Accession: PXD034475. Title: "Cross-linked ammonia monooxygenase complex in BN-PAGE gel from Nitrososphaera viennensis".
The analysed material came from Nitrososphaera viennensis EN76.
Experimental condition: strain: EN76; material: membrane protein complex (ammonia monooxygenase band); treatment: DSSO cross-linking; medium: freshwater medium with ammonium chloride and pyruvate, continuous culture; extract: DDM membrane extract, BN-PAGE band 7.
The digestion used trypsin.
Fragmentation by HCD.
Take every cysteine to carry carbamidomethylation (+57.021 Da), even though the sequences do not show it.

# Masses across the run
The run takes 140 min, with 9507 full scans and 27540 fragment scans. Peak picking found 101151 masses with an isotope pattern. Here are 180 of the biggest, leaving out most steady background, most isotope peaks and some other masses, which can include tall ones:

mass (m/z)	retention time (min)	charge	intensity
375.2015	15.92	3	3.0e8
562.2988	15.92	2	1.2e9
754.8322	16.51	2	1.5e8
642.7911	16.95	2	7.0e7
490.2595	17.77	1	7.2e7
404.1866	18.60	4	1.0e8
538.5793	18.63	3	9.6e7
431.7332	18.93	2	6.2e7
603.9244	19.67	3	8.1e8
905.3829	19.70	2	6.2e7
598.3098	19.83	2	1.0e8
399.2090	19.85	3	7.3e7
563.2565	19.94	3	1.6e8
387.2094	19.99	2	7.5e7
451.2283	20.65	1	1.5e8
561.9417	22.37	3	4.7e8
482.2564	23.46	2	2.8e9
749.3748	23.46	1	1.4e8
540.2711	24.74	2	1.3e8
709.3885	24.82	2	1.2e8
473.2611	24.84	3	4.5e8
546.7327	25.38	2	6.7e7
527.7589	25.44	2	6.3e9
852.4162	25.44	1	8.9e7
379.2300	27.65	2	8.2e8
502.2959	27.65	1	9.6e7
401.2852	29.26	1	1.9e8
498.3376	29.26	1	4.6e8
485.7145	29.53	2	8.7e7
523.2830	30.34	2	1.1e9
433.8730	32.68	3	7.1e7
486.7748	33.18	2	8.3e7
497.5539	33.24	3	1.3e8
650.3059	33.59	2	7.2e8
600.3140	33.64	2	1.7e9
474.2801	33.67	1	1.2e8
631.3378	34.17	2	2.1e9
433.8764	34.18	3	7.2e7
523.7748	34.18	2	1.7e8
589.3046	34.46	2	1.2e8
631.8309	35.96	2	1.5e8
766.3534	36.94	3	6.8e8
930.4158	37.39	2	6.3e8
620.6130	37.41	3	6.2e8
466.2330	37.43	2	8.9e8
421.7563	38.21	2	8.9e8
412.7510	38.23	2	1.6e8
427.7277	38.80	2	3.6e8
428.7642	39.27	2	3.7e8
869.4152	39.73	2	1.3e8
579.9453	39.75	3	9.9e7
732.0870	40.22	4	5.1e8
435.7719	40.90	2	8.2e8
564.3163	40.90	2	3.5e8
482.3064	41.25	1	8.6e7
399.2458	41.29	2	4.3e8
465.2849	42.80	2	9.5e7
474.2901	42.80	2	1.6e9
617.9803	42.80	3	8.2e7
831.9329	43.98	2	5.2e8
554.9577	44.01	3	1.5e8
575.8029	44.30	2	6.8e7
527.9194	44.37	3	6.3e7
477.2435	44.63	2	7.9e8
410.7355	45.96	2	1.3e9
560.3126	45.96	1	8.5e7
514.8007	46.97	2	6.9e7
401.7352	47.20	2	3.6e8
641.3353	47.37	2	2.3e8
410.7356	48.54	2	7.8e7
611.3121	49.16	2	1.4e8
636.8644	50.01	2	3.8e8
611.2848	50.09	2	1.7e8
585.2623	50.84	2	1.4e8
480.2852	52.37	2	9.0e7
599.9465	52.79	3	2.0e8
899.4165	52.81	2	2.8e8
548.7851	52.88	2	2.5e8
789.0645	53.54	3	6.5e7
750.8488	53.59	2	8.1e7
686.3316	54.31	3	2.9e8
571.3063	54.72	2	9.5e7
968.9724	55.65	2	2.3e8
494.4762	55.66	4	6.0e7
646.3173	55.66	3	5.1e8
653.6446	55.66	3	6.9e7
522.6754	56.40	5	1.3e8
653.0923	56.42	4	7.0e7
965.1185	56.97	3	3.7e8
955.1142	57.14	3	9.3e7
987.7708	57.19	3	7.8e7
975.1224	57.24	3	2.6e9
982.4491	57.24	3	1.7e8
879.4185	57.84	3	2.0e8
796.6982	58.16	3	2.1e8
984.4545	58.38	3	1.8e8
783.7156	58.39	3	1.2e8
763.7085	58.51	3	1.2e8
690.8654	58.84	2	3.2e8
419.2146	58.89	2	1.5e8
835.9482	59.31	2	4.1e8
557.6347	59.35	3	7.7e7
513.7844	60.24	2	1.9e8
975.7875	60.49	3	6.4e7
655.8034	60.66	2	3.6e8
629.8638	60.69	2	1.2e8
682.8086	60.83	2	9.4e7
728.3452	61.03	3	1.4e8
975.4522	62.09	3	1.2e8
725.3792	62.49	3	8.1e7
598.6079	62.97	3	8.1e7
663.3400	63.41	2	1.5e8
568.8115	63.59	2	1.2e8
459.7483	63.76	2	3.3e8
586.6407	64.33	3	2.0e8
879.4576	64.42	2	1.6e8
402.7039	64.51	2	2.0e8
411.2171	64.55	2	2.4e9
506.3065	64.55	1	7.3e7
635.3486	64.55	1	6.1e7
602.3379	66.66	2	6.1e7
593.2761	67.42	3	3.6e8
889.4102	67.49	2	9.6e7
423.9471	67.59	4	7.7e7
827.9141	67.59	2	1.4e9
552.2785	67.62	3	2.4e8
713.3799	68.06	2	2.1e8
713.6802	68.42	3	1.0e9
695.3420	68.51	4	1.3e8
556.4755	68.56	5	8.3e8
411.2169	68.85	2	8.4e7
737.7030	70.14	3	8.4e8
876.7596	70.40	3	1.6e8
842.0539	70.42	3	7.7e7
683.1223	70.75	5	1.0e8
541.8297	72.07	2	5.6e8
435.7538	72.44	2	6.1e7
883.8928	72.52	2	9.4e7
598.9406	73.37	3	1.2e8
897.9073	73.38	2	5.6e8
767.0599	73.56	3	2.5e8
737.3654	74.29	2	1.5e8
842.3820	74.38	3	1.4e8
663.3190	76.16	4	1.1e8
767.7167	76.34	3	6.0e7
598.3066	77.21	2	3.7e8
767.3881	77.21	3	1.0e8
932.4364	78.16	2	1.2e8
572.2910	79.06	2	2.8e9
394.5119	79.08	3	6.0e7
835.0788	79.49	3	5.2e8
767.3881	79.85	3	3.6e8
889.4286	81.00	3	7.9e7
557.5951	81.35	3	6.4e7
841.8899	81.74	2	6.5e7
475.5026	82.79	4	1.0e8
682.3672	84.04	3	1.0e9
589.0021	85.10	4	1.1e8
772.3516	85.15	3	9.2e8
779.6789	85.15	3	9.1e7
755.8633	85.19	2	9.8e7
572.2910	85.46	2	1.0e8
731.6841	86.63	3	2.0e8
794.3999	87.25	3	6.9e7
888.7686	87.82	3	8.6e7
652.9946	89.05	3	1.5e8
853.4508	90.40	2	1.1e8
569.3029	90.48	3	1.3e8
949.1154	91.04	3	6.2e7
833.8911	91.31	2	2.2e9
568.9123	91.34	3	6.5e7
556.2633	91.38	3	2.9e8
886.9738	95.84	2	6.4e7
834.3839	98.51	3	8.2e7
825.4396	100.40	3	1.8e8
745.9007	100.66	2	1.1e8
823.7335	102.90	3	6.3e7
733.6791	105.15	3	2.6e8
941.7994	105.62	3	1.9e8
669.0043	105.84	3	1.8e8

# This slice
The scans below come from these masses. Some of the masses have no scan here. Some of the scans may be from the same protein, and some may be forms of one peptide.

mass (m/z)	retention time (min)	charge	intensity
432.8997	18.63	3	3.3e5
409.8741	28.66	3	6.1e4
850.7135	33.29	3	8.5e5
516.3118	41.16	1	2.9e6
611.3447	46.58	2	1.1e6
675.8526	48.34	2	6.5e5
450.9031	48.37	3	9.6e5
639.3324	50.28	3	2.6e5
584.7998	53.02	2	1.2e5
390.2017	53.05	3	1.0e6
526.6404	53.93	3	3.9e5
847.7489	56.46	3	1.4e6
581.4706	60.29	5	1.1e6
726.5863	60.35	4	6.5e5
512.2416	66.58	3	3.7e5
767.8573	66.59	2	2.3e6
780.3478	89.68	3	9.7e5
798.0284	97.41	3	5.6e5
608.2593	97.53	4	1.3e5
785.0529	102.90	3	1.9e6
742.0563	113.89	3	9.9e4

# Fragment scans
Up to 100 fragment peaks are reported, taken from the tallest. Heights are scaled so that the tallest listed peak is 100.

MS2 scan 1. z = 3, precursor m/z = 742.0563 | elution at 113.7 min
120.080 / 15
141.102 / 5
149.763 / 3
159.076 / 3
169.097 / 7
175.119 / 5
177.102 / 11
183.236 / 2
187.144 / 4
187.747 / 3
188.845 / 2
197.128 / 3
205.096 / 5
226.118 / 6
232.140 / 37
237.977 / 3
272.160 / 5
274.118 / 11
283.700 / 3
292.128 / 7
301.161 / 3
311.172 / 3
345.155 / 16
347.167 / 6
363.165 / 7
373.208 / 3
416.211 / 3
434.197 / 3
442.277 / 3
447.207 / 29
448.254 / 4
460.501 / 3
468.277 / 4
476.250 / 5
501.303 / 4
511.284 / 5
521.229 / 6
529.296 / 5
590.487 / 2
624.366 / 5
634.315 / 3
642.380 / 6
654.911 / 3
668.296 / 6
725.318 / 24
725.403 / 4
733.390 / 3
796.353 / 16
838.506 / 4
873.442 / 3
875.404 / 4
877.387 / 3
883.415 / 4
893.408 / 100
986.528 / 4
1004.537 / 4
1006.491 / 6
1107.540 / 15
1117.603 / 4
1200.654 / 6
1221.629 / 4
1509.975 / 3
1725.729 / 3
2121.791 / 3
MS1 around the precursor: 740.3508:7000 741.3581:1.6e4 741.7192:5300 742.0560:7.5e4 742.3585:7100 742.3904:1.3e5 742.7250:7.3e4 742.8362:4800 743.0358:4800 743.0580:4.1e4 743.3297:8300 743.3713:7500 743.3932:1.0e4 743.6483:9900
Candidate sequences:
1. GFSAITGVTGLLTLPAGFSSN[Deamidated]GR, 99%
From: Uncharacterized protein (NVIE_027040, A0A060HVB6)
Explained peaks: 175.119 [y1 +R] | 232.140 [y2 +G] | 347.167 [y3 +N[Deamidated]] | 434.197 [y4 +S] | 521.229 [y5 +S] | 668.296 [y6 +F] | 725.318 [y7 +G] | 796.353 [y8 +A] | 893.408 [y9 +P] | 447.207 [y9(2+)] | 1006.491 [y10 +L] | 1107.540 [y11 +T] | 205.096 [b2 +GF] | 292.128 [b3 +S] | 363.165 [b4 +A] | 476.250 [b5 +I] | 634.315 [b7 +TG] | 733.390 [b8 +V] | 1004.537 [b11 +TGL] | 875.404 [y9-H2O] | 274.118 [b3-H2O] | 345.155 [b4-H2O] | 873.442 [b10-H2O] | 986.528 [b11-H2O] | 1200.654 [b13-H2O] | 177.102 [a2] | 448.254 [a5] | 141.102 [int(PA-CO)] | 159.076 [int(SA)] | 169.097 [int(PA)] | 226.118 [int(PAG)] | 272.160 [int(SAI)] | 373.208 [int(SAIT)] | 120.080 [immonium F]

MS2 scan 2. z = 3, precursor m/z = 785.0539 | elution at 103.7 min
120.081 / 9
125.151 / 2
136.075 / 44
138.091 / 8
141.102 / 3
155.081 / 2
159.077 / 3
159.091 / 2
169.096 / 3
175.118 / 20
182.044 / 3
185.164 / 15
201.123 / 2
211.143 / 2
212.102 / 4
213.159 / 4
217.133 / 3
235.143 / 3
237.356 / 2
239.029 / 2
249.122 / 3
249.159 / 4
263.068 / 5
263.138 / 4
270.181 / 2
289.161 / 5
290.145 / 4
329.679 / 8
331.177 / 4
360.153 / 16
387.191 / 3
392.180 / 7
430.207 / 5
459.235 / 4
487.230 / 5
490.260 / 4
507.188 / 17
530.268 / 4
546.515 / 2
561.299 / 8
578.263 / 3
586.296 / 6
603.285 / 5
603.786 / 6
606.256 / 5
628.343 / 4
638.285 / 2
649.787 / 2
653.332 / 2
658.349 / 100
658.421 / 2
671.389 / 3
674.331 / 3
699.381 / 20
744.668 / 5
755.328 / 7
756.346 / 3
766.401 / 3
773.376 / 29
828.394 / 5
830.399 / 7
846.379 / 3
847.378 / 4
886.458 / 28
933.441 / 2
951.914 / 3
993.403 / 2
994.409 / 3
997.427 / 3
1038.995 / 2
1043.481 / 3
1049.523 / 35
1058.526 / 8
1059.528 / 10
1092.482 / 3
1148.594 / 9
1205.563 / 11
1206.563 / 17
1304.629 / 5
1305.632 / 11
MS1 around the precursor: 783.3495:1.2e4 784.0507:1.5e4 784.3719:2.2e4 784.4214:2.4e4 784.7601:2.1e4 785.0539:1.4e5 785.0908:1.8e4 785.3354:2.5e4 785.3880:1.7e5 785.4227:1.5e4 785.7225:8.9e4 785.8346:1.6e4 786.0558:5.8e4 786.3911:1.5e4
Candidate sequences:
1. VIGPGGFAPFDM[Oxidation]VYLDPATVDR, 99%
From: Uncharacterized protein (NVIE_000620, A0A060HFU0)
Explained peaks: 175.118 [y1 +R] | 290.145 [y2 +D] | 490.260 [y4 +TV] | 561.299 [y5 +A] | 658.349 [y6 +P] | 329.679 [y6(2+)] | 773.376 [y7 +D] | 387.191 [y7(2+)] | 886.458 [y8 +L] | 1049.523 [y9 +Y] | 1148.594 [y10 +V] | 213.159 [b2 +VI] | 270.181 [b3 +G] | 628.343 [b7] | 699.381 [b8 +A] | 1058.526 [b11 +PFD] | 1205.563 [b12 +M[Oxidation]] | 1304.629 [b13 +V] | 756.346 [y7-NH3] | 185.164 [a2] | 671.389 [a8] | 141.102 [int(AP-CO)] | 155.081 [int(GP)] | 169.096 [int(AP)] | 201.123 [int(TV)] | 212.102 [int(GPG)] | 235.143 [int(VY-CO)] | 263.068 [int(DM[Oxidation])] | 263.138 [int(VY)] | 360.153 [int(PFD)] | 392.180 [int(YLD)] | 430.207 [int(PGGFA)] | 507.188 [int(PFDM[Oxidation])] | 606.256 [int(PFDM[Oxidation]V)] | 120.081 [immonium F] | 136.075 [immonium Y] | 1059.528 [b11 M+1] | 1206.563 [b12 M+1]

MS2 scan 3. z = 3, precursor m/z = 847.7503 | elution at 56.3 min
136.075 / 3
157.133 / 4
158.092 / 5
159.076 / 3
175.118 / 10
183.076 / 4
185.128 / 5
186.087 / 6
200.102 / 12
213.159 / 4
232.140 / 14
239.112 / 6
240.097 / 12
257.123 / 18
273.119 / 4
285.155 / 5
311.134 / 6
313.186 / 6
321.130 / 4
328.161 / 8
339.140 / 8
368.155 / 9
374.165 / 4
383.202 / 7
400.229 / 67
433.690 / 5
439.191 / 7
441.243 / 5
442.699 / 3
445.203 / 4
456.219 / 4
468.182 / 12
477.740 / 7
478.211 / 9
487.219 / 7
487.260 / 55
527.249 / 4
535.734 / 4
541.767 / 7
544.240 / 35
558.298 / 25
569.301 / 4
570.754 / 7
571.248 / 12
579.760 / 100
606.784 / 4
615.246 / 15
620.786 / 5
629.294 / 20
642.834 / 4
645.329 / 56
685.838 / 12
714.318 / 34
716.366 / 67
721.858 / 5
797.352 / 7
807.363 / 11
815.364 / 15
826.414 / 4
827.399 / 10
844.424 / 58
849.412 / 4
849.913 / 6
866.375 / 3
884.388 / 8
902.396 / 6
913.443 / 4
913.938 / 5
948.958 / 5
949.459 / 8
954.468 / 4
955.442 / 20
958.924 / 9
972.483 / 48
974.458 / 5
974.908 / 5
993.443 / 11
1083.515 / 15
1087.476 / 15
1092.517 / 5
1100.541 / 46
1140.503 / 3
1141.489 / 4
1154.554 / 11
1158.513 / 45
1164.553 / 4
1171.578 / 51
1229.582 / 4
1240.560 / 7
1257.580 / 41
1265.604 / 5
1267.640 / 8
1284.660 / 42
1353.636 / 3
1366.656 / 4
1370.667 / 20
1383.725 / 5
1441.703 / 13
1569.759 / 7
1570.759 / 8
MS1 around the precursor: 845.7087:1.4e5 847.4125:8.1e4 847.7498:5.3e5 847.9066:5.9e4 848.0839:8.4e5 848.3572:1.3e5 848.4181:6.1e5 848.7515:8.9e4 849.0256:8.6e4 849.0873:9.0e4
Candidate sequences:
1. NSHEFVTSANAVLAQQQASASPAGR, 99%
From: Uncharacterized protein (NVIE_027040, A0A060HVB6)
Explained peaks: 175.118 [y1 +R] | 232.140 [y2 +G] | 400.229 [y4 +PA] | 487.260 [y5 +S] | 558.298 [y6 +A] | 645.329 [y7 +S] | 716.366 [y8 +A] | 844.424 [y9 +Q] | 972.483 [y10 +Q] | 1100.541 [y11 +Q] | 1171.578 [y12 +A] | 1284.660 [y13 +L] | 642.834 [y13(2+)] | 1383.725 [y14 +V] | 339.140 [b3 +NSH] | 468.182 [b4 +E] | 615.246 [b5 +F] | 714.318 [b6 +V] | 815.364 [b7 +T] | 902.396 [b8 +S] | 487.219 [b9(2+) +A] | 1087.476 [b10 +N] | 544.240 [b10(2+)] | 1158.513 [b11 +A] | 579.760 [b11(2+)] | 1257.580 [b12 +V] | 629.294 [b12(2+)] | 1370.667 [b13 +L] | 685.838 [b13(2+)] | 1441.703 [b14 +A] | 1569.759 [b15 +Q] | 849.412 [b16(2+) +Q] | 913.443 [b17(2+) +Q] | 948.958 [b18(2+) +A] | 158.092 [y1-NH3] | 383.202 [y4-NH3] | 826.414 [y9-H2O] | 827.399 [y9-NH3] | 954.468 [y10-H2O] | 477.740 [y10-H2O(2+)] | 1083.515 [y11-NH3] | 541.767 [y11-H2O(2+)] | 1154.554 [y12-NH3] | 1267.640 [y13-NH3] | 321.130 [b3-H2O] | 797.352 [b7-H2O] | 884.388 [b8-H2O] | 442.699 [b8-H2O(2+)] | 478.211 [b9-H2O(2+)] | 1140.503 [b11-H2O] | 1141.489 [b11-NH3] | 570.754 [b11-H2O(2+)] | 571.248 [b11-NH3(2+)] | 1240.560 [b12-NH3] | 620.786 [b12-NH3(2+)] | 1353.636 [b13-NH3] | 1229.582 [a12] | 157.133 [int(LA-CO)] | 159.076 [int(SA)] | 185.128 [int(LA)] | 186.087 [int(AN)] | 200.102 [int(AQ)] | 213.159 [int(VL)] | 257.123 [int(QQ)] | 273.119 [int(SAN)] | 285.155 [int(NAV)] | 313.186 [int(LAQ)] | 328.161 [int(AQQ)] | 374.165 [int(TSAN)] | 441.243 [int(LAQQ)] | 456.219 [int(AQQQ)] | 849.913 [b16(2+) M+1] | 913.938 [b17(2+) M+1] | 949.459 [b18(2+) M+1] | 1570.759 [b15 M+1]

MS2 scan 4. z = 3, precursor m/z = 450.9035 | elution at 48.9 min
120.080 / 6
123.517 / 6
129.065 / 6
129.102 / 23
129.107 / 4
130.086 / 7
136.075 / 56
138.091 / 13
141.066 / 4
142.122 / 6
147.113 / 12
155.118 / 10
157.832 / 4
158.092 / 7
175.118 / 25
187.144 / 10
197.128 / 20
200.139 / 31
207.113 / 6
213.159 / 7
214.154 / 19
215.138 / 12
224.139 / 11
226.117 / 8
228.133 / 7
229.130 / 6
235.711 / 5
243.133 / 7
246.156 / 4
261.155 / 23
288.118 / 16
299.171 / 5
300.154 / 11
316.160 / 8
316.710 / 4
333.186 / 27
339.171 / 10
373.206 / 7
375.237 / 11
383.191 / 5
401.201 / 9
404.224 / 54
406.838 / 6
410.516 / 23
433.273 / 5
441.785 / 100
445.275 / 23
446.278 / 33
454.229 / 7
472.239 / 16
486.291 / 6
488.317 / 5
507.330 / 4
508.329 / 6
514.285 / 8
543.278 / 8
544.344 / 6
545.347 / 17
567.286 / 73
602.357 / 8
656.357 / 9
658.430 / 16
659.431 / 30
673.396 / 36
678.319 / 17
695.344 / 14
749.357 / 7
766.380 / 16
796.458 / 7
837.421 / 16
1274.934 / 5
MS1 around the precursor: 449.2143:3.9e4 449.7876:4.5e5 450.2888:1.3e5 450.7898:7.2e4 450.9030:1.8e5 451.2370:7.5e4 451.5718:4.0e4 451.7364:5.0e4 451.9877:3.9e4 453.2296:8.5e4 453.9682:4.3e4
Candidate sequences:
1. ITGELAAQYASAR, 99%
From: succinate dehydrogenase (sdhA, A0A060HMQ1)
Explained peaks: 175.118 [y1 +R] | 246.156 [y2 +A] | 333.186 [y3 +S] | 404.224 [y4 +A] | 567.286 [y5 +Y] | 695.344 [y6 +Q] | 766.380 [y7 +A] | 837.421 [y8 +A] | 215.138 [b2 +IT] | 401.201 [b4 +GE] | 514.285 [b5 +L] | 656.357 [b7 +AA] | 158.092 [y1-NH3] | 229.130 [y2-NH3] | 316.160 [y3-NH3] | 678.319 [y6-NH3] | 339.171 [y6-H2O(2+)] | 749.357 [y7-NH3] | 197.128 [b2-H2O] | 383.191 [b4-H2O] | 187.144 [a2] | 373.206 [a4] | 486.291 [a5] | 288.118 [int(TGE)] | 300.154 [int(GEL)] | 136.075 [immonium Y]

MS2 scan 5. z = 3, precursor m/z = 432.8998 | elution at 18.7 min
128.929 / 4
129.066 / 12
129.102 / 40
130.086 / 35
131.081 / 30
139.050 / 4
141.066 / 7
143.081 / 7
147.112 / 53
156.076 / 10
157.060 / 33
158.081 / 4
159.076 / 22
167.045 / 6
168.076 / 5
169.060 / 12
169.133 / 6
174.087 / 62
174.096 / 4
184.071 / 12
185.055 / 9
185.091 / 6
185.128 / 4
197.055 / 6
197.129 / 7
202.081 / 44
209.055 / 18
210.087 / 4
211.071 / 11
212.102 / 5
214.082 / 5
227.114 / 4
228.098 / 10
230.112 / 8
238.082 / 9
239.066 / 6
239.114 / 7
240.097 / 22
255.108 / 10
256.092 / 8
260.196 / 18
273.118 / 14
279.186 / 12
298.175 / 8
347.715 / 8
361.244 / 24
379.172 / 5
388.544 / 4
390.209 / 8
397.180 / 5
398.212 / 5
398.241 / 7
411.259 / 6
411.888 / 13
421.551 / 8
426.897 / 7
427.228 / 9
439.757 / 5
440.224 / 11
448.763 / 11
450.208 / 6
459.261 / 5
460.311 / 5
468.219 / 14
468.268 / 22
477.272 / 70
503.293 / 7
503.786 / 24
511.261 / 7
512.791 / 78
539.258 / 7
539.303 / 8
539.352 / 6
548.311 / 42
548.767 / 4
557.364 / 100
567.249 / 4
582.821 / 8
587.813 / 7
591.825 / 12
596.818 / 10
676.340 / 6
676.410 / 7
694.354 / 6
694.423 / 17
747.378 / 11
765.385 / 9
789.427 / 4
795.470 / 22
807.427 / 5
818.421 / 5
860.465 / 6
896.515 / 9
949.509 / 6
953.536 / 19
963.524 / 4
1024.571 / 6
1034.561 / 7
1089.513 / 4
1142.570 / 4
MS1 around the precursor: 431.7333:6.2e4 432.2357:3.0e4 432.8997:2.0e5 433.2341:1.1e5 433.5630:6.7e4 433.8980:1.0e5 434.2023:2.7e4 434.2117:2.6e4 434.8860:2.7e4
Candidate sequences:
1. NSAAGTTHPVTLK, 99%
From: Uncharacterized protein (NVIE_027040, A0A060HVB6)
Explained peaks: 147.112 [y1 +K] | 260.196 [y2 +L] | 361.244 [y3 +T] | 460.311 [y4 +V] | 557.364 [y5 +P] | 279.186 [y5(2+)] | 694.423 [y6 +H] | 347.715 [y6(2+)] | 795.470 [y7 +T] | 398.241 [y7(2+)] | 896.515 [y8 +T] | 448.763 [y8(2+)] | 953.536 [y9 +G] | 477.272 [y9(2+)] | 1024.571 [y10 +A] | 512.791 [y10(2+)] | 548.311 [y11(2+) +A] | 591.825 [y12(2+) +S] | 202.081 [b2 +NS] | 273.118 [b3 +A] | 129.102 [y1-H2O] | 130.086 [y1-NH3] | 539.352 [y5-H2O] | 676.410 [y6-H2O] | 439.757 [y8-H2O(2+)] | 468.268 [y9-H2O(2+)] | 503.786 [y10-H2O(2+)] | 539.303 [y11-H2O(2+)] | 582.821 [y12-H2O(2+)] | 184.071 [b2-H2O] | 185.055 [b2-NH3] | 255.108 [b3-H2O] | 256.092 [b3-NH3] | 174.087 [a2] | 426.897 [prec-H2O(3+)] | 427.228 [prec-NH3(3+)] | 129.066 [int(AG)] | 131.081 [int(SA-CO)] | 141.066 [int(SA-H2O)] | 143.081 [int(AA)] | 159.076 [int(SA)] | 169.133 [int(PV-CO)] | 197.129 [int(PV)] | 212.102 [int(SAA-H2O)] | 230.112 [int(SAA)] | 239.114 [int(TH)] | 298.175 [int(PVT)] | 397.180 [int(GTTH)] | 411.259 [int(PVTL)]

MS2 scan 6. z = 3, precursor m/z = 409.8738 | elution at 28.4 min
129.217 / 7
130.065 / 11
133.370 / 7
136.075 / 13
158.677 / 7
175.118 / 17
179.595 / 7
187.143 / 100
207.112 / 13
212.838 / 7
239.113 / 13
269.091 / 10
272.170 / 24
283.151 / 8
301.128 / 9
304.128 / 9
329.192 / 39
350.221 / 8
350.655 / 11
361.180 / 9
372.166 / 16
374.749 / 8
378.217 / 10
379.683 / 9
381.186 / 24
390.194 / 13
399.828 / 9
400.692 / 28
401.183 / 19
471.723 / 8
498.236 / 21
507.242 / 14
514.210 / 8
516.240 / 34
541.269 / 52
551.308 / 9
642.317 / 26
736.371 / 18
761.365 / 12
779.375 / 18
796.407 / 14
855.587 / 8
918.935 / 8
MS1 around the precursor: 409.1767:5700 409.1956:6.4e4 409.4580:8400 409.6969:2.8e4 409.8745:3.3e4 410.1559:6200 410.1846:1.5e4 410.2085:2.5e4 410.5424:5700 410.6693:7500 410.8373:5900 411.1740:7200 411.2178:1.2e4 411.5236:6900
Candidate sequences:
1. TLAYHTPDGPR, 99%
From: succinate dehydrogenase (sdhA, A0A060HMQ1)
Explained peaks: 175.118 [y1 +R] | 272.170 [y2 +P] | 329.192 [y3 +G] | 541.269 [y5 +PD] | 642.317 [y6 +T] | 779.375 [y7 +H] | 390.194 [y7(2+)] | 471.723 [y8(2+) +Y] | 507.242 [y9(2+) +A] | 761.365 [y7-H2O] | 381.186 [y7-H2O(2+)] | 498.236 [y9-H2O(2+)] | 187.143 [a2] | 239.113 [int(HT)] | 301.128 [int(YH)] | 372.166 [int(AYH)] | 136.075 [immonium Y]

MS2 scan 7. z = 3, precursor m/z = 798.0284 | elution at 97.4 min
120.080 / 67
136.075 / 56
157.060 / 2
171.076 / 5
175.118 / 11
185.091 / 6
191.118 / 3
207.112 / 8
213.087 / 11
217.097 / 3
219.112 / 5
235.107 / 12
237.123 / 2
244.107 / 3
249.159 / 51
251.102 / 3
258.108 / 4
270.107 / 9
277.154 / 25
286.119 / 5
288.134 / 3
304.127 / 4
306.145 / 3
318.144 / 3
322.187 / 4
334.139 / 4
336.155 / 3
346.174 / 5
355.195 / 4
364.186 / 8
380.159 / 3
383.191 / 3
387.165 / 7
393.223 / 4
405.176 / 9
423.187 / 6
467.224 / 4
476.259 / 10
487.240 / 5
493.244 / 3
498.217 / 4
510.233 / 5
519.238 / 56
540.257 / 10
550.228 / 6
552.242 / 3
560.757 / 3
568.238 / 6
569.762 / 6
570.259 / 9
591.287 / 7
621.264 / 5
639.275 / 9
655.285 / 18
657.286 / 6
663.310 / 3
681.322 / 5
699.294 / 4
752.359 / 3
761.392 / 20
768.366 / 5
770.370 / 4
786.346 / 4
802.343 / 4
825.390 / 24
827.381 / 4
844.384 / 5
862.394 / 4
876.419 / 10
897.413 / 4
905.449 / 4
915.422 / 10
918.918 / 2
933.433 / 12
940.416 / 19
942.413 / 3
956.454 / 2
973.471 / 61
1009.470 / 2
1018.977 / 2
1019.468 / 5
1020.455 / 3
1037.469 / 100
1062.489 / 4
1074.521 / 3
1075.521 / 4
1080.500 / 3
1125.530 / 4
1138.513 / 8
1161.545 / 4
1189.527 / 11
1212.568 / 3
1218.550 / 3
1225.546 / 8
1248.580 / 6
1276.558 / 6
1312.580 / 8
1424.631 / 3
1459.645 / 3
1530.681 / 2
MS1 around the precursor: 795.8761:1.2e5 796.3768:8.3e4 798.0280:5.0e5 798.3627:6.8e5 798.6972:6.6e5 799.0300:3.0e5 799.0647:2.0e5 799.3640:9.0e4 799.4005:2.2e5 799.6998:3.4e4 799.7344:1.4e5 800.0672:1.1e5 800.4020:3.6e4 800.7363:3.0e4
Candidate sequences:
1. IYSFSTYAFSSTPDGIDM[Oxidation]AFR, 99%
From: succinate dehydrogenase (sdhA, A0A060HMQ1)
Explained peaks: 175.118 [y1 +R] | 322.187 [y2 +F] | 393.223 [y3 +A] | 540.257 [y4 +M[Oxidation]] | 655.285 [y5 +D] | 768.366 [y6 +I] | 825.390 [y7 +G] | 940.416 [y8 +D] | 1037.469 [y9 +P] | 519.238 [y9(2+)] | 1138.513 [y10 +T] | 569.762 [y10(2+)] | 1225.546 [y11 +S] | 1312.580 [y12 +S] | 1459.645 [y13 +F] | 1530.681 [y14 +A] | 277.154 [b2 +IY] | 364.186 [b3 +S] | 862.394 [b7] | 933.433 [b8 +A] | 1080.500 [b9 +F] | 476.259 [y4-CH4SO] | 591.287 [y5-CH4SO] | 761.392 [y7-CH4SO] | 876.419 [y8-CH4SO] | 973.471 [y9-CH4SO] | 487.240 [y9-CH4SO(2+)] | 510.233 [y9-H2O(2+)] | 1074.521 [y10-CH4SO] | 560.757 [y10-H2O(2+)] | 1161.545 [y11-CH4SO] | 1248.580 [y12-CH4SO] | 346.174 [b3-H2O] | 493.244 [b4-H2O] | 681.322 [b6-H2O] | 844.384 [b7-H2O] | 915.422 [b8-H2O] | 1062.489 [b9-H2O] | 249.159 [a2] | 185.091 [int(PD-CO)] | 191.118 [int(AF-CO)] | 207.112 [int(SF-CO)] | 213.087 [int(PD)] | 217.097 [int(SF-H2O)] | 219.112 [int(AF)] | 235.107 [int(SF)] | 251.102 [int(YS)] | 270.107 [int(PDG)] | 288.134 [int(AFS-H2O)] | 306.145 [int(AFS)] | 318.144 [int(FST-H2O)] | 336.155 [int(FST)] | 383.191 [int(PDGI)] | 423.187 [int(SFST)] | 498.217 [int(PDGID)] | 120.080 [immonium F] | 136.075 [immonium Y] | 1075.521 [y10-CH4SO M+1]

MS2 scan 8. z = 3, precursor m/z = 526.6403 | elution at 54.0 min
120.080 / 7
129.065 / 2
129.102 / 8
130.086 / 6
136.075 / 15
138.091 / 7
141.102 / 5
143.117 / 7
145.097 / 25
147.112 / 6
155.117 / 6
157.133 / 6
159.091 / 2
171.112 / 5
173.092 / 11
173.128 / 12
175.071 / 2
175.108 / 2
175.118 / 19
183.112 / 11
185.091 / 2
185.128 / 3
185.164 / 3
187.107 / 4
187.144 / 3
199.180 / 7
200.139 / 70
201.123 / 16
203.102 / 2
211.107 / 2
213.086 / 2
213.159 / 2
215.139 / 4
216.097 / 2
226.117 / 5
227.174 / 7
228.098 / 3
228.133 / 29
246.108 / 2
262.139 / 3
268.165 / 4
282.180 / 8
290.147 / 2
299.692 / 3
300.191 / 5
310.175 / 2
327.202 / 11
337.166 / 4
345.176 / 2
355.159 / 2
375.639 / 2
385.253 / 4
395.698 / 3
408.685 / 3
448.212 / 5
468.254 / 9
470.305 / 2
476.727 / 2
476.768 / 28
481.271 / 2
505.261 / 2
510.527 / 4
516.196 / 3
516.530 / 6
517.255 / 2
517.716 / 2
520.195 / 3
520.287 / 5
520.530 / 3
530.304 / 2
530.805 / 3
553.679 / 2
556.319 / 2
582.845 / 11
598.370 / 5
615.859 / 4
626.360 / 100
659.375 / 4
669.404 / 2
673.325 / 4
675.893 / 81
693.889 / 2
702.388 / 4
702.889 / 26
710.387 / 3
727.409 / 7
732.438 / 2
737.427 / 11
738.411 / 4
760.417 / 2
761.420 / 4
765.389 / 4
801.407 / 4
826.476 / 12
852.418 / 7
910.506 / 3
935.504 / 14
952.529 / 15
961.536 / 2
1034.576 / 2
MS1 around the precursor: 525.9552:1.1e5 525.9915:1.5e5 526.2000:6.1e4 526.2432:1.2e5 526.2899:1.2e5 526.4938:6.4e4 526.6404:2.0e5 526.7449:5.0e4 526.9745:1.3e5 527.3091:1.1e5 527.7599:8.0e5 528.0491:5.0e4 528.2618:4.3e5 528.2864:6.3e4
Candidate sequences:
1. NLVSIVPQEGRPLR, 99%
From: ABC efflux transporter, ATP-binding protein (NVIE_006460, A0A060HHQ7)
Explained peaks: 175.118 [y1 +R] | 385.253 [y3 +PL] | 299.692 [y5(2+) +GR] | 952.529 [y8 +PQE] | 476.768 [y8(2+)] | 582.845 [y10(2+) +IV] | 626.360 [y11(2+) +S] | 675.893 [y12(2+) +V] | 732.438 [y13(2+) +L] | 228.133 [b2 +NL] | 327.202 [b3 +V] | 710.387 [y6-NH3] | 935.504 [y8-NH3] | 468.254 [y8-NH3(2+)] | 1034.576 [y9-NH3] | 211.107 [b2-NH3] | 310.175 [b3-NH3] | 693.889 [b13-NH3(2+)] | 200.139 [a2] | 173.128 [int(SI-CO)] | 183.112 [int(SI-H2O)] | 185.164 [int(LV-CO)] | 187.107 [int(VS)] | 201.123 [int(SI)] | 213.159 [int(LV)] | 226.117 [int(PQ)] | 282.180 [int(LVS-H2O)] | 300.191 [int(LVS)] | 355.159 [int(PQE)]

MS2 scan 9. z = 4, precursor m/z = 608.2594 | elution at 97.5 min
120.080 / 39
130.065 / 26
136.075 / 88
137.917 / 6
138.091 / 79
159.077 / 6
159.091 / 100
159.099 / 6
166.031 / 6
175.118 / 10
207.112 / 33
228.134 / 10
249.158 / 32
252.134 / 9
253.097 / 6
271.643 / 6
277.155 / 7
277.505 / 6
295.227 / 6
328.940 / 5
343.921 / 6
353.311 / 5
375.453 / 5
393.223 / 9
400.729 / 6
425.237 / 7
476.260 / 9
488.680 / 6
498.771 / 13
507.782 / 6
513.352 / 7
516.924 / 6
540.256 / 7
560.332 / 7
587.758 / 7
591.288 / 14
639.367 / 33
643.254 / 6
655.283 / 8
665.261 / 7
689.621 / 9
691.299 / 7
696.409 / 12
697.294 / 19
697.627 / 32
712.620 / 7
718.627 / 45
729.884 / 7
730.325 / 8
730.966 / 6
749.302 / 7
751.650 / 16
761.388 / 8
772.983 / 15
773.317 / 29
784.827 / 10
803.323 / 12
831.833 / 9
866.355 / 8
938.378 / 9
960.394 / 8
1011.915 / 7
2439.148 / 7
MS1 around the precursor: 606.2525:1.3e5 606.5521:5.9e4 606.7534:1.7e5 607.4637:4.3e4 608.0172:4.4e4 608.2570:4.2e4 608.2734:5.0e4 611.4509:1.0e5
Candidate sequences:
1. IYSFSTYAFSSTPDGIDM[Oxidation]AFR + a calcium ion in place of two protons (+37.947 Da) (site open), 40%
From: succinate dehydrogenase (sdhA, A0A060HMQ1), if the peptide is right
Explained peaks: 175.118 [y1 +R] | 393.223 [y3 +AF] | 540.256 [y4 +M[Oxidation]] | 655.283 [y5 +D] | 749.302 [y13(2+)] | 784.827 [y14(2+) +A] | 866.355 [y15(2+) +Y] | 960.394 [y17(2+) +ST] | 277.155 [b2 +IY] | 476.260 [y4-CH4SO] | 591.288 [y5-CH4SO] | 761.388 [y7-CH4SO] | 249.158 [a2] | 120.080 [immonium F] | 136.075 [immonium Y]

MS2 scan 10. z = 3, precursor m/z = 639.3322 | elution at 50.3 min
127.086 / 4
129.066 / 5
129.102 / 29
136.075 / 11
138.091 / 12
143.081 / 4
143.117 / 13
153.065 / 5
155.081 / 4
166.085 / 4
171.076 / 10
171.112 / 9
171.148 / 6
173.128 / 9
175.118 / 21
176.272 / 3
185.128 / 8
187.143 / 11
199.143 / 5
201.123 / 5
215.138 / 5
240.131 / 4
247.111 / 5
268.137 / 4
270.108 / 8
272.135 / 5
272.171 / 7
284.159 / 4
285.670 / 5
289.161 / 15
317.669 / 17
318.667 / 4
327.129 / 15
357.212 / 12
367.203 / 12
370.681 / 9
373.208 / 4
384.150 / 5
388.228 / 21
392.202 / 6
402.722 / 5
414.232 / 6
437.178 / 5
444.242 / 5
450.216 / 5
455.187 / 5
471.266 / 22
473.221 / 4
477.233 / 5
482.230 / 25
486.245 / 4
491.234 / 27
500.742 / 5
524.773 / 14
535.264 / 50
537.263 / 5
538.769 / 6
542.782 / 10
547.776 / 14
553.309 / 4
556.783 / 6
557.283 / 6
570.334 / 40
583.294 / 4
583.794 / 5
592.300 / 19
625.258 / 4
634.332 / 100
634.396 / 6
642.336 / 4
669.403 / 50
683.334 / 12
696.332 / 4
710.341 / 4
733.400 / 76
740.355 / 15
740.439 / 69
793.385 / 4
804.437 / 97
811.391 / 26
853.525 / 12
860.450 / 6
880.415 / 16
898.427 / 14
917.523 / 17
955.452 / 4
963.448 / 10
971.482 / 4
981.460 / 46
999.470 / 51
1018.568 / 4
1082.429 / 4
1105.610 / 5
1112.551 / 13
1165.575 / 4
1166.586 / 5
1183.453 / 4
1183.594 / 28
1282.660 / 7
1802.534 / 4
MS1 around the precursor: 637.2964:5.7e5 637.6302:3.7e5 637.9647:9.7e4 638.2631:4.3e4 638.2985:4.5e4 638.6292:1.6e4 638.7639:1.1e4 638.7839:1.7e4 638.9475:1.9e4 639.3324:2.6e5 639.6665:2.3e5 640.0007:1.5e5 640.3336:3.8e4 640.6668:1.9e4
Candidate sequences:
1. KEVGPGDGASTLAVVM[Oxidation]VNR, 99%
From: Uncharacterized protein (NVIE_027040, A0A060HVB6)
Explained peaks: 175.118 [y1 +R] | 289.161 [y2 +N] | 388.228 [y3 +V] | 535.264 [y4 +M[Oxidation]] | 268.137 [y4(2+)] | 634.332 [y5 +V] | 317.669 [y5(2+)] | 733.400 [y6 +V] | 367.203 [y6(2+)] | 804.437 [y7 +A] | 402.722 [y7(2+)] | 917.523 [y8 +L] | 1018.568 [y9 +T] | 1105.610 [y10 +S] | 553.309 [y10(2+)] | 357.212 [b3 +KEV] | 414.232 [b4 +G] | 683.334 [b7 +PGD] | 740.355 [b8 +G] | 370.681 [b8(2+)] | 811.391 [b9 +A] | 898.427 [b10 +S] | 999.470 [b11 +T] | 1112.551 [b12 +L] | 556.783 [b12(2+)] | 1183.594 [b13 +A] | 592.300 [b13(2+)] | 1282.660 [b14 +V] | 272.135 [y2-NH3] | 471.266 [y4-CH4SO] | 570.334 [y5-CH4SO] | 285.670 [y5-CH4SO(2+)] | 669.403 [y6-CH4SO] | 740.439 [y7-CH4SO] | 853.525 [y8-CH4SO] | 240.131 [b2-H2O] | 793.385 [b9-H2O] | 880.415 [b10-H2O] | 981.460 [b11-H2O] | 491.234 [b11-H2O(2+)] | 547.776 [b12-H2O(2+)] | 1165.575 [b13-H2O] | 583.294 [b13-H2O(2+)] | 971.482 [a11] | 127.086 [int(GP-CO)] | 129.066 [int(GA)] | 143.117 [int(AV-CO)] | 155.081 [int(GP)] | 171.112 [int(AV)] | 171.148 [int(VV-CO)] | 185.128 [int(LA)] | 187.143 [int(TL-CO)] | 199.143 [int(VV)] | 215.138 [int(TL)] | 247.111 [int(VM[Oxidation])] | 270.108 [int(PGD)] | 327.129 [int(GPGD)] | 373.208 [int(ASTL)] | 557.283 [b12(2+) M+1] | 583.794 [b13-H2O(2+) M+1] | 1166.586 [b13-H2O M+1]

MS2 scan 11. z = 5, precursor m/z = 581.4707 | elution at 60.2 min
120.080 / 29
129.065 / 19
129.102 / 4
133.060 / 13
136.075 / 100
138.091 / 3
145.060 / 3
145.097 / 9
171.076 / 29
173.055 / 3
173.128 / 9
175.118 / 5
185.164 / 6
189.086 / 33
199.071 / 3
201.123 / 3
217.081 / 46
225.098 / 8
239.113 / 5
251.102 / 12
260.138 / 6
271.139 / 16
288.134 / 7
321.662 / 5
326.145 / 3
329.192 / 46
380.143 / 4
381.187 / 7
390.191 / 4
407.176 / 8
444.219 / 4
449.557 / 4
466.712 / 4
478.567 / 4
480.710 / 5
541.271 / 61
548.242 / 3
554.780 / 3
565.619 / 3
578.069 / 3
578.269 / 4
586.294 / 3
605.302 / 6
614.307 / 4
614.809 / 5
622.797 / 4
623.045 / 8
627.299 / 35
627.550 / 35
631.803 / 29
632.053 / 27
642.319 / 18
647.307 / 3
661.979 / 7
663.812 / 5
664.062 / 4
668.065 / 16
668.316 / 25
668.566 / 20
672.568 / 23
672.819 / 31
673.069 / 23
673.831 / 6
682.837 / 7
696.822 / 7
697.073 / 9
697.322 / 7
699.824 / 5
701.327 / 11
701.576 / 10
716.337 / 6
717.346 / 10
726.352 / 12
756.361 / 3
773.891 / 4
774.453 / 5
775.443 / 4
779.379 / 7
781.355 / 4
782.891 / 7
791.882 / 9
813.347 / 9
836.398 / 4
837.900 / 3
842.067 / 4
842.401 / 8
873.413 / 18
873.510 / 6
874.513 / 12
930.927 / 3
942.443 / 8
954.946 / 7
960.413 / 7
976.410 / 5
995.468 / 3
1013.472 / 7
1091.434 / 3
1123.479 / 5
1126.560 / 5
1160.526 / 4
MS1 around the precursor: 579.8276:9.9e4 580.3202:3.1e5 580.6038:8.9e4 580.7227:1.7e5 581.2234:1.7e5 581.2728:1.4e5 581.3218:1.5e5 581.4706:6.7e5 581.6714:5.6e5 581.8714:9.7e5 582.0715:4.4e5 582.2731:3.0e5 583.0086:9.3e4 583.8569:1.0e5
Relative to scan 6, this peptide measures about 1675.72 Da heavier. Shared peaks include scan 6's y1, y3, y5, y6, y7 and y7(2+).
Candidate sequences:
1. TDYPNRDDTNFLSHTLAYHTPDGPR, 99%
From: succinate dehydrogenase (sdhA, A0A060HMQ1)
Explained peaks: 175.118 [y1 +R] | 329.192 [y3 +GP] | 444.219 [y4 +D] | 541.271 [y5 +P] | 271.139 [y5(2+)] | 642.319 [y6 +T] | 321.662 [y6(2+)] | 779.379 [y7 +H] | 390.191 [y7(2+)] | 942.443 [y8 +Y] | 1013.472 [y9 +A] | 1126.560 [y10 +L] | 614.307 [y11(2+) +T] | 682.837 [y12(2+) +H] | 726.352 [y13(2+) +S] | 782.891 [y14(2+) +L] | 842.067 [y22(3+)] | 217.081 [b2 +TD] | 380.143 [b3 +Y] | 381.187 [y7-H2O(2+)] | 995.468 [y9-H2O] | 554.780 [y10-H2O(2+)] | 605.302 [y11-H2O(2+)] | 673.831 [y12-H2O(2+)] | 717.346 [y13-H2O(2+)] | 773.891 [y14-H2O(2+)] | 199.071 [b2-H2O] | 189.086 [a2] | 578.069 [prec-NH3(5+)] | 145.060 [int(DG-CO)] | 173.055 [int(DG)] | 173.128 [int(LS-CO)] | 201.123 [int(LS)] | 225.098 [int(SH)] | 239.113 [int(HT)] | 326.145 [int(SHT)] | 120.080 [immonium F] | 136.075 [immonium Y] | 578.269 [prec-NH3(5+) M+1] | 614.809 [y11(2+) M+1] | 842.401 [y22(3+) M+1]

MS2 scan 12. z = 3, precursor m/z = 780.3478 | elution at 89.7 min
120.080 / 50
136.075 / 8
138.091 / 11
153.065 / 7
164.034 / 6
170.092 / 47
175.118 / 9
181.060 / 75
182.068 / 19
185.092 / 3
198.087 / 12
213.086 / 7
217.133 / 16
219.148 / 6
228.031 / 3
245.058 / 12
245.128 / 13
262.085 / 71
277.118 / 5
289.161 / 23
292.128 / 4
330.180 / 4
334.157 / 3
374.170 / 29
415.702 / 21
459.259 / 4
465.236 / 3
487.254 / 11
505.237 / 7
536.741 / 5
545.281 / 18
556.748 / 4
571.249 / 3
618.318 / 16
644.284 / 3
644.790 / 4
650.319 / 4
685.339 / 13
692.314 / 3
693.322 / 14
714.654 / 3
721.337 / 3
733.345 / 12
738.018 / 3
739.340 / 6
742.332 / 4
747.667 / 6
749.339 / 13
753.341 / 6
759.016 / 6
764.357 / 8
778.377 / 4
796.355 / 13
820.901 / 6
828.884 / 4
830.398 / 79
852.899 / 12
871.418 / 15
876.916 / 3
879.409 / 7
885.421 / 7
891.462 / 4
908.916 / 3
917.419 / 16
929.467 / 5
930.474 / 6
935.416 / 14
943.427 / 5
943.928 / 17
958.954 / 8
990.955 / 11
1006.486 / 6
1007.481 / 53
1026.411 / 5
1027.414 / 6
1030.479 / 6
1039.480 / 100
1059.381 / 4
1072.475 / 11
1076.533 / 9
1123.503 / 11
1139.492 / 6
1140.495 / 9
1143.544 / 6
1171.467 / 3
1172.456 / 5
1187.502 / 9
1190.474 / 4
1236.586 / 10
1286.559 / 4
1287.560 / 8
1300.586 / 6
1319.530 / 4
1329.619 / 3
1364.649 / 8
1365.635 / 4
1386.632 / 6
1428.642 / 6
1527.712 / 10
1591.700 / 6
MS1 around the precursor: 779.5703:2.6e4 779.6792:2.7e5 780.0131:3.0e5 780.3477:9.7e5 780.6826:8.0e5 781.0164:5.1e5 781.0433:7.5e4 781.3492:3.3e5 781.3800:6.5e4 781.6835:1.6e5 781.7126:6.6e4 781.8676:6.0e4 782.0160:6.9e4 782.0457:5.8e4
Candidate sequences:
1. NM[Oxidation]PFEIYQLDHWGM[Oxidation]PWSR, 99%
From: succinate dehydrogenase (sdhA, A0A060HMQ1)
Explained peaks: 175.118 [y1 +R] | 545.281 [y4 +PWS] | 692.314 [y5 +M[Oxidation]] | 749.339 [y6 +G] | 935.416 [y7 +W] | 1072.475 [y8 +H] | 536.741 [y8(2+)] | 1187.502 [y9 +D] | 1300.586 [y10 +L] | 1428.642 [y11 +Q] | 1591.700 [y12 +Y] | 796.355 [y12(2+)] | 852.899 [y13(2+) +I] | 917.419 [y14(2+) +E] | 990.955 [y15(2+) +F] | 1039.480 [y16(2+) +P] | 693.322 [y16(3+)] | 742.332 [y17(3+) +M[Oxidation]] | 262.085 [b2 +NM[Oxidation]] | 685.339 [y6-CH4SO] | 871.418 [y7-CH4SO] | 1123.503 [y9-CH4SO] | 1236.586 [y10-CH4SO] | 1364.649 [y11-CH4SO] | 1527.712 [y12-CH4SO] | 764.357 [y12-CH4SO(2+)] | 820.901 [y13-CH4SO(2+)] | 885.421 [y14-CH4SO(2+)] | 958.954 [y15-CH4SO(2+)] | 1007.481 [y16-CH4SO(2+)] | 1030.479 [y16-H2O(2+)] | 198.087 [b2-CH4SO] | 245.058 [b2-NH3] | 571.249 [b5-CH4SO] | 759.016 [prec-CH4SO(3+)] | 374.170 [int(PFE)] | 487.254 [int(PFEI)] | 650.319 [int(PFEIY)] | 778.377 [int(PFEIYQ)] | 120.080 [immonium F] | 136.075 [immonium Y]

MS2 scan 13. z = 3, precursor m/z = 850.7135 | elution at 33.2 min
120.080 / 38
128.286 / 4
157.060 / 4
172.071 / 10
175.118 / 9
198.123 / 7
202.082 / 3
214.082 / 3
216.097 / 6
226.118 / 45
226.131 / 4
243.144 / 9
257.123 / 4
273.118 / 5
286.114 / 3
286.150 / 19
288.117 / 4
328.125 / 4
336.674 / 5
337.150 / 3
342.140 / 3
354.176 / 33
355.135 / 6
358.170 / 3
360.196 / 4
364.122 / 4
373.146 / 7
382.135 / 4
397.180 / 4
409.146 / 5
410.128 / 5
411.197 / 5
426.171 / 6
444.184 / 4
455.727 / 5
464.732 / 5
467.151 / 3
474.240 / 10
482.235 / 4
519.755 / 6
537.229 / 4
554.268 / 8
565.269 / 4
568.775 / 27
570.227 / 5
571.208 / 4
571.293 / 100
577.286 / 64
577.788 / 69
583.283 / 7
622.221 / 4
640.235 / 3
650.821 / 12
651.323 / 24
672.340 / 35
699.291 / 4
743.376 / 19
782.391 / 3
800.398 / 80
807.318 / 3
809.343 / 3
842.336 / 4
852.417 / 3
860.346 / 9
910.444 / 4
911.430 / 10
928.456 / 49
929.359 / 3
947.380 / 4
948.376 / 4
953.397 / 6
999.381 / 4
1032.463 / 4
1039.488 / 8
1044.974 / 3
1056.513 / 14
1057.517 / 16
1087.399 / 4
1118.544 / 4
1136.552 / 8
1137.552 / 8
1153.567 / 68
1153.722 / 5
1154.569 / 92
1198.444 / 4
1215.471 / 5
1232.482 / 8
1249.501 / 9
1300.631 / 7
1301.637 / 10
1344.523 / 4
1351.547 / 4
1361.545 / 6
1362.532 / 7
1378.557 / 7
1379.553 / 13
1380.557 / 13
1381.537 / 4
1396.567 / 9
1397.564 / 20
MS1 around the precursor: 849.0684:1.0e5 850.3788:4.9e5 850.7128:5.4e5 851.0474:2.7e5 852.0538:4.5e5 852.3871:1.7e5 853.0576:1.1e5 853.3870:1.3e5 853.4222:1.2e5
Candidate sequences:
1. GNNSAGSSGQSSSQFPQQGATPGGGQR at M+1, 99%
From: Uncharacterized protein (NVIE_027040, A0A060HVB6)
Explained peaks: 175.118 [y1 +R] | 360.196 [y3 +GQ] | 474.240 [y5 +GG] | 571.293 [y6 +P] | 286.150 [y6(2+)] | 672.340 [y7 +T] | 336.674 [y7(2+)] | 743.376 [y8 +A] | 800.398 [y9 +G] | 928.456 [y10 +Q] | 464.732 [y10(2+)] | 1056.513 [y11 +Q] | 1153.567 [y12 +P] | 577.286 [y12(2+)] | 1300.631 [y13 +F] | 650.821 [y13(2+)] | 172.071 [b2 +GN] | 286.114 [b3 +N] | 373.146 [b4 +S] | 444.184 [b5 +A] | 860.346 [b10] | 947.380 [b11 +S] | 1249.501 [b14 +SSQ] | 1396.567 [b15 +F] | 554.268 [y6-NH3] | 782.391 [y9-H2O] | 910.444 [y10-H2O] | 911.430 [y10-NH3] | 455.727 [y10-H2O(2+)] | 1039.488 [y11-NH3] | 519.755 [y11-H2O(2+)] | 568.775 [y12-NH3(2+)] | 1044.974 [y22-NH3(2+)] | 355.135 [b4-H2O] | 426.171 [b5-H2O] | 570.227 [b7-H2O] | 571.208 [b7-NH3] | 842.336 [b10-H2O] | 929.359 [b11-H2O] | 1232.482 [b14-NH3] | 1378.557 [b15-H2O] | 1379.553 [b15-NH3] | 198.123 [int(PQ-CO)] | 202.082 [int(NS)] | 216.097 [int(QS)] | 226.118 [int(PQ)] | 257.123 [int(QQ)] | 273.118 [int(NSA)] | 354.176 [int(PQQ)] | 358.170 [int(QGAT)] | 397.180 [int(PGGGQ)] | 411.197 [int(PQQG)] | 482.235 [int(PQQGA)] | 583.283 [int(PQQGAT)] | 120.080 [immonium F] | 577.788 [y12(2+) M+1] | 651.323 [y13(2+) M+1] | 948.376 [b11 M+1] | 1057.517 [y11 M+1] | 1154.569 [y12 M+1] | 1301.637 [y13 M+1] | 1380.557 [b15-NH3 M+1] | 1397.564 [b15 M+1]

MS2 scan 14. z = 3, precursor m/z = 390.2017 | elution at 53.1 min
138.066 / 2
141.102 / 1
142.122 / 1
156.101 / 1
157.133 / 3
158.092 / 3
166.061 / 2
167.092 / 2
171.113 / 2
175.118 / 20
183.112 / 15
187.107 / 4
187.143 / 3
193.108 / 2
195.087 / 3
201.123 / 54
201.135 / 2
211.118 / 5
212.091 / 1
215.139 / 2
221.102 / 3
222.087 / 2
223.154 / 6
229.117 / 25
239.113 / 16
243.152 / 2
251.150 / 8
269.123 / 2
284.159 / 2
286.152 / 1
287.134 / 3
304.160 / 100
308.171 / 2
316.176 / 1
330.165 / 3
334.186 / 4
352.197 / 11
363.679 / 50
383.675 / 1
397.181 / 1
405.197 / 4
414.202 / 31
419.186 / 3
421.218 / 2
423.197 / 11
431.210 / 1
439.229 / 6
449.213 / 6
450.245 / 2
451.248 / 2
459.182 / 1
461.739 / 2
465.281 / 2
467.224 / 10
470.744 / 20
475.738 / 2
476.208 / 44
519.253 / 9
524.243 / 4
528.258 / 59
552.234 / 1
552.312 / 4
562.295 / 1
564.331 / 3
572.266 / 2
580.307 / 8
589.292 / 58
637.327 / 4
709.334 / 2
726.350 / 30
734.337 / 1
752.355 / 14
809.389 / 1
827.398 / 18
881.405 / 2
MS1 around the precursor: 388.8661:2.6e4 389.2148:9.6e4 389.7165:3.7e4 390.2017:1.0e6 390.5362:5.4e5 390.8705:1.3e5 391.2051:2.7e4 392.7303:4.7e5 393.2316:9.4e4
Candidate sequences:
1. LDLTHLGDER, 99%
From: succinate dehydrogenase (sdhA, A0A060HMQ1)
Explained peaks: 175.118 [y1 +R] | 304.160 [y2 +E] | 419.186 [y3 +D] | 476.208 [y4 +G] | 589.292 [y5 +L] | 726.350 [y6 +H] | 363.679 [y6(2+)] | 827.398 [y7 +T] | 414.202 [y7(2+)] | 470.744 [y8(2+) +L] | 528.258 [y9(2+) +D] | 229.117 [b2 +LD] | 580.307 [b5 +LTH] | 158.092 [y1-NH3] | 286.152 [y2-H2O] | 287.134 [y2-NH3] | 459.182 [y4-NH3] | 572.266 [y5-NH3] | 809.389 [y7-H2O] | 405.197 [y7-H2O(2+)] | 461.739 [y8-H2O(2+)] | 519.253 [y9-H2O(2+)] | 562.295 [b5-H2O] | 201.123 [a2] | 552.312 [a5] | 171.113 [int(LG)] | 187.143 [int(LT-CO)] | 211.118 [int(TH-CO)] | 215.139 [int(LT)] | 221.102 [int(TH-H2O)] | 223.154 [int(HL-CO)] | 239.113 [int(TH)] | 251.150 [int(HL)] | 308.171 [int(HLG)] | 330.165 [int(DLT)] | 334.186 [int(LTH-H2O)] | 352.197 [int(LTH)] | 423.197 [int(HLGD)] | 465.281 [int(LTHL)] | 467.224 [int(DLTH)]

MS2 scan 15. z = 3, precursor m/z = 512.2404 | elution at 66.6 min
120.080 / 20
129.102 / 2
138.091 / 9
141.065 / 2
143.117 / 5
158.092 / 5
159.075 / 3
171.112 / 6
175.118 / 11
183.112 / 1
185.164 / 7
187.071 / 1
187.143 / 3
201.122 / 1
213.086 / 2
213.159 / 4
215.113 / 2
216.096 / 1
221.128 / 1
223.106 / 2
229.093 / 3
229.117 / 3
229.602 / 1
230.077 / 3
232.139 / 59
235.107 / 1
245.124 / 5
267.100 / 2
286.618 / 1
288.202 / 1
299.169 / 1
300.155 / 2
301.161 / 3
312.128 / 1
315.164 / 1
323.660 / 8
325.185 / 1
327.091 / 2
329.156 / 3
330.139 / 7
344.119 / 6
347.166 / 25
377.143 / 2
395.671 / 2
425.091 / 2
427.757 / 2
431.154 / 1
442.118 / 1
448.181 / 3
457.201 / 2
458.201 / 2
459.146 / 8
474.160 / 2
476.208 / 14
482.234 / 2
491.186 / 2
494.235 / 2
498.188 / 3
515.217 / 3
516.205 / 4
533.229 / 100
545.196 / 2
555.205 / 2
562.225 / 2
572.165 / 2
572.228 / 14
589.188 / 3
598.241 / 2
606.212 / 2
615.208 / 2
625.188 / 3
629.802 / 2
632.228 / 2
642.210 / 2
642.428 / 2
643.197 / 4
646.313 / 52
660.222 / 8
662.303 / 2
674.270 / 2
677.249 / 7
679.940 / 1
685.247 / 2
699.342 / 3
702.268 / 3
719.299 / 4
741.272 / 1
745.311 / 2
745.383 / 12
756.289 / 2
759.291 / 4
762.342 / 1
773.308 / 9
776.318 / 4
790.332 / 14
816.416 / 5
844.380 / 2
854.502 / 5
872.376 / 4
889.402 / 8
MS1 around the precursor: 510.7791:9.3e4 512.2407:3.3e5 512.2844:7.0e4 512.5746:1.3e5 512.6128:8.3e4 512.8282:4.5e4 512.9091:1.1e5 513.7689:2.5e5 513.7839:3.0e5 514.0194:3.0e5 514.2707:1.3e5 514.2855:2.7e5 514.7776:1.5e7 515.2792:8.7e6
Candidate sequences:
1. IDNNDFAVIGEN[Deamidated]GR, 99%
From: Copper resistance protein CopC/CopD (NVIE_014300, A0A060HK45)
Explained peaks: 175.118 [y1 +R] | 232.139 [y2 +G] | 347.166 [y3 +N[Deamidated]] | 476.208 [y4 +E] | 533.229 [y5 +G] | 646.313 [y6 +I] | 323.660 [y6(2+)] | 745.383 [y7 +V] | 816.416 [y8 +A] | 229.117 [b2 +ID] | 457.201 [b4 +NN] | 572.228 [b5 +D] | 719.299 [b6 +F] | 790.332 [b7 +A] | 889.402 [b8 +V] | 158.092 [y1-NH3] | 215.113 [y2-NH3] | 329.156 [y3-H2O] | 330.139 [y3-NH3] | 458.201 [y4-H2O] | 229.602 [y4-H2O(2+)] | 515.217 [y5-H2O] | 516.205 [y5-NH3] | 555.205 [b5-NH3] | 702.268 [b6-NH3] | 773.308 [b7-NH3] | 872.376 [b8-NH3] | 201.122 [a2] | 315.164 [a3] | 762.342 [a7] | 143.117 [int(AV-CO)] | 159.075 [int(GE-CO)] | 171.112 [int(AV)] | 185.164 [int(VI-CO)] | 187.071 [int(GE)] | 213.159 [int(VI)] | 229.093 [int(NN)] | 230.077 [int(DN)] | 300.155 [int(IGE)] | 344.119 [int(DNN)] | 377.143 [int(NDF)] | 448.181 [int(NDFA)] | 459.146 [int(DNND)] | 491.186 [int(NNDF)] | 120.080 [immonium F]

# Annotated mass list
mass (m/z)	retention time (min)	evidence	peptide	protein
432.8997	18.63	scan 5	NSAAGTTHPVTLK	Uncharacterized protein (A0A060HVB6)
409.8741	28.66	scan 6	TLAYHTPDGPR	sdhA
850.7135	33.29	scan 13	GNNSAGSSGQSSSQFPQQGATPGGGQR at M+1	Uncharacterized protein (A0A060HVB6)
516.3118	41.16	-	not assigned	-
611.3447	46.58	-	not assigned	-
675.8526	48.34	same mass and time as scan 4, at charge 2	ITGELAAQYASAR	sdhA
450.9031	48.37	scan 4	ITGELAAQYASAR	sdhA
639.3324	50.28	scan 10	KEVGPGDGASTLAVVM[Oxidation]VNR	Uncharacterized protein (A0A060HVB6)
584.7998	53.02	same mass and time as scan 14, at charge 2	LDLTHLGDER	sdhA
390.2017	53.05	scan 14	LDLTHLGDER	sdhA
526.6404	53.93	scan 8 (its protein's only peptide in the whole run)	NLVSIVPQEGRPLR	ABC efflux transporter, ATP-binding protein (A0A060HHQ7) (rests on one peptide)
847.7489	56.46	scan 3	NSHEFVTSANAVLAQQQASASPAGR	Uncharacterized protein (A0A060HVB6)
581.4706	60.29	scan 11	TDYPNRDDTNFLSHTLAYHTPDGPR	sdhA
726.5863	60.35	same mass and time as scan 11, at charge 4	TDYPNRDDTNFLSHTLAYHTPDGPR	sdhA
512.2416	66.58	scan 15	IDNNDFAVIGEN[Deamidated]GR	Copper resistance protein CopC/CopD (A0A060HK45)
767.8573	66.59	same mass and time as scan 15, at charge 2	IDNNDFAVIGEN[Deamidated]GR	Copper resistance protein CopC/CopD (A0A060HK45)
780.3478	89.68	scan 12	NM[Oxidation]PFEIYQLDHWGM[Oxidation]PWSR	sdhA
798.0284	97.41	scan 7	IYSFSTYAFSSTPDGIDM[Oxidation]AFR	sdhA
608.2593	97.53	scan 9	IYSFSTYAFSSTPDGIDM[Oxidation]AFR with a calcium ion in place of two protons (+37.947 Da); the site is not settled (only a guess)	sdhA, if the peptide is right
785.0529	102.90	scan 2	VIGPGGFAPFDM[Oxidation]VYLDPATVDR	Uncharacterized protein (A0A060HFU0)
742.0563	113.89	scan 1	GFSAITGVTGLLTLPAGFSSN[Deamidated]GR	Uncharacterized protein (A0A060HVB6)

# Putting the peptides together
- Scans 1, 3, 5, 10 and 13: 5 peptides of Uncharacterized protein (NVIE_027040, A0A060HVB6). These scans cover residues 82-123, 490-516, 550-562 and 571-595 of its 669 residues.
- Scans 4, 6, 7, 11, 12 and 14: 6 peptides of succinate dehydrogenase (sdhA, A0A060HMQ1). These scans cover residues 92-109, 201-221, 307-316, 398-410 and 528-552 of its 570 residues. Scan 9 may belong here too.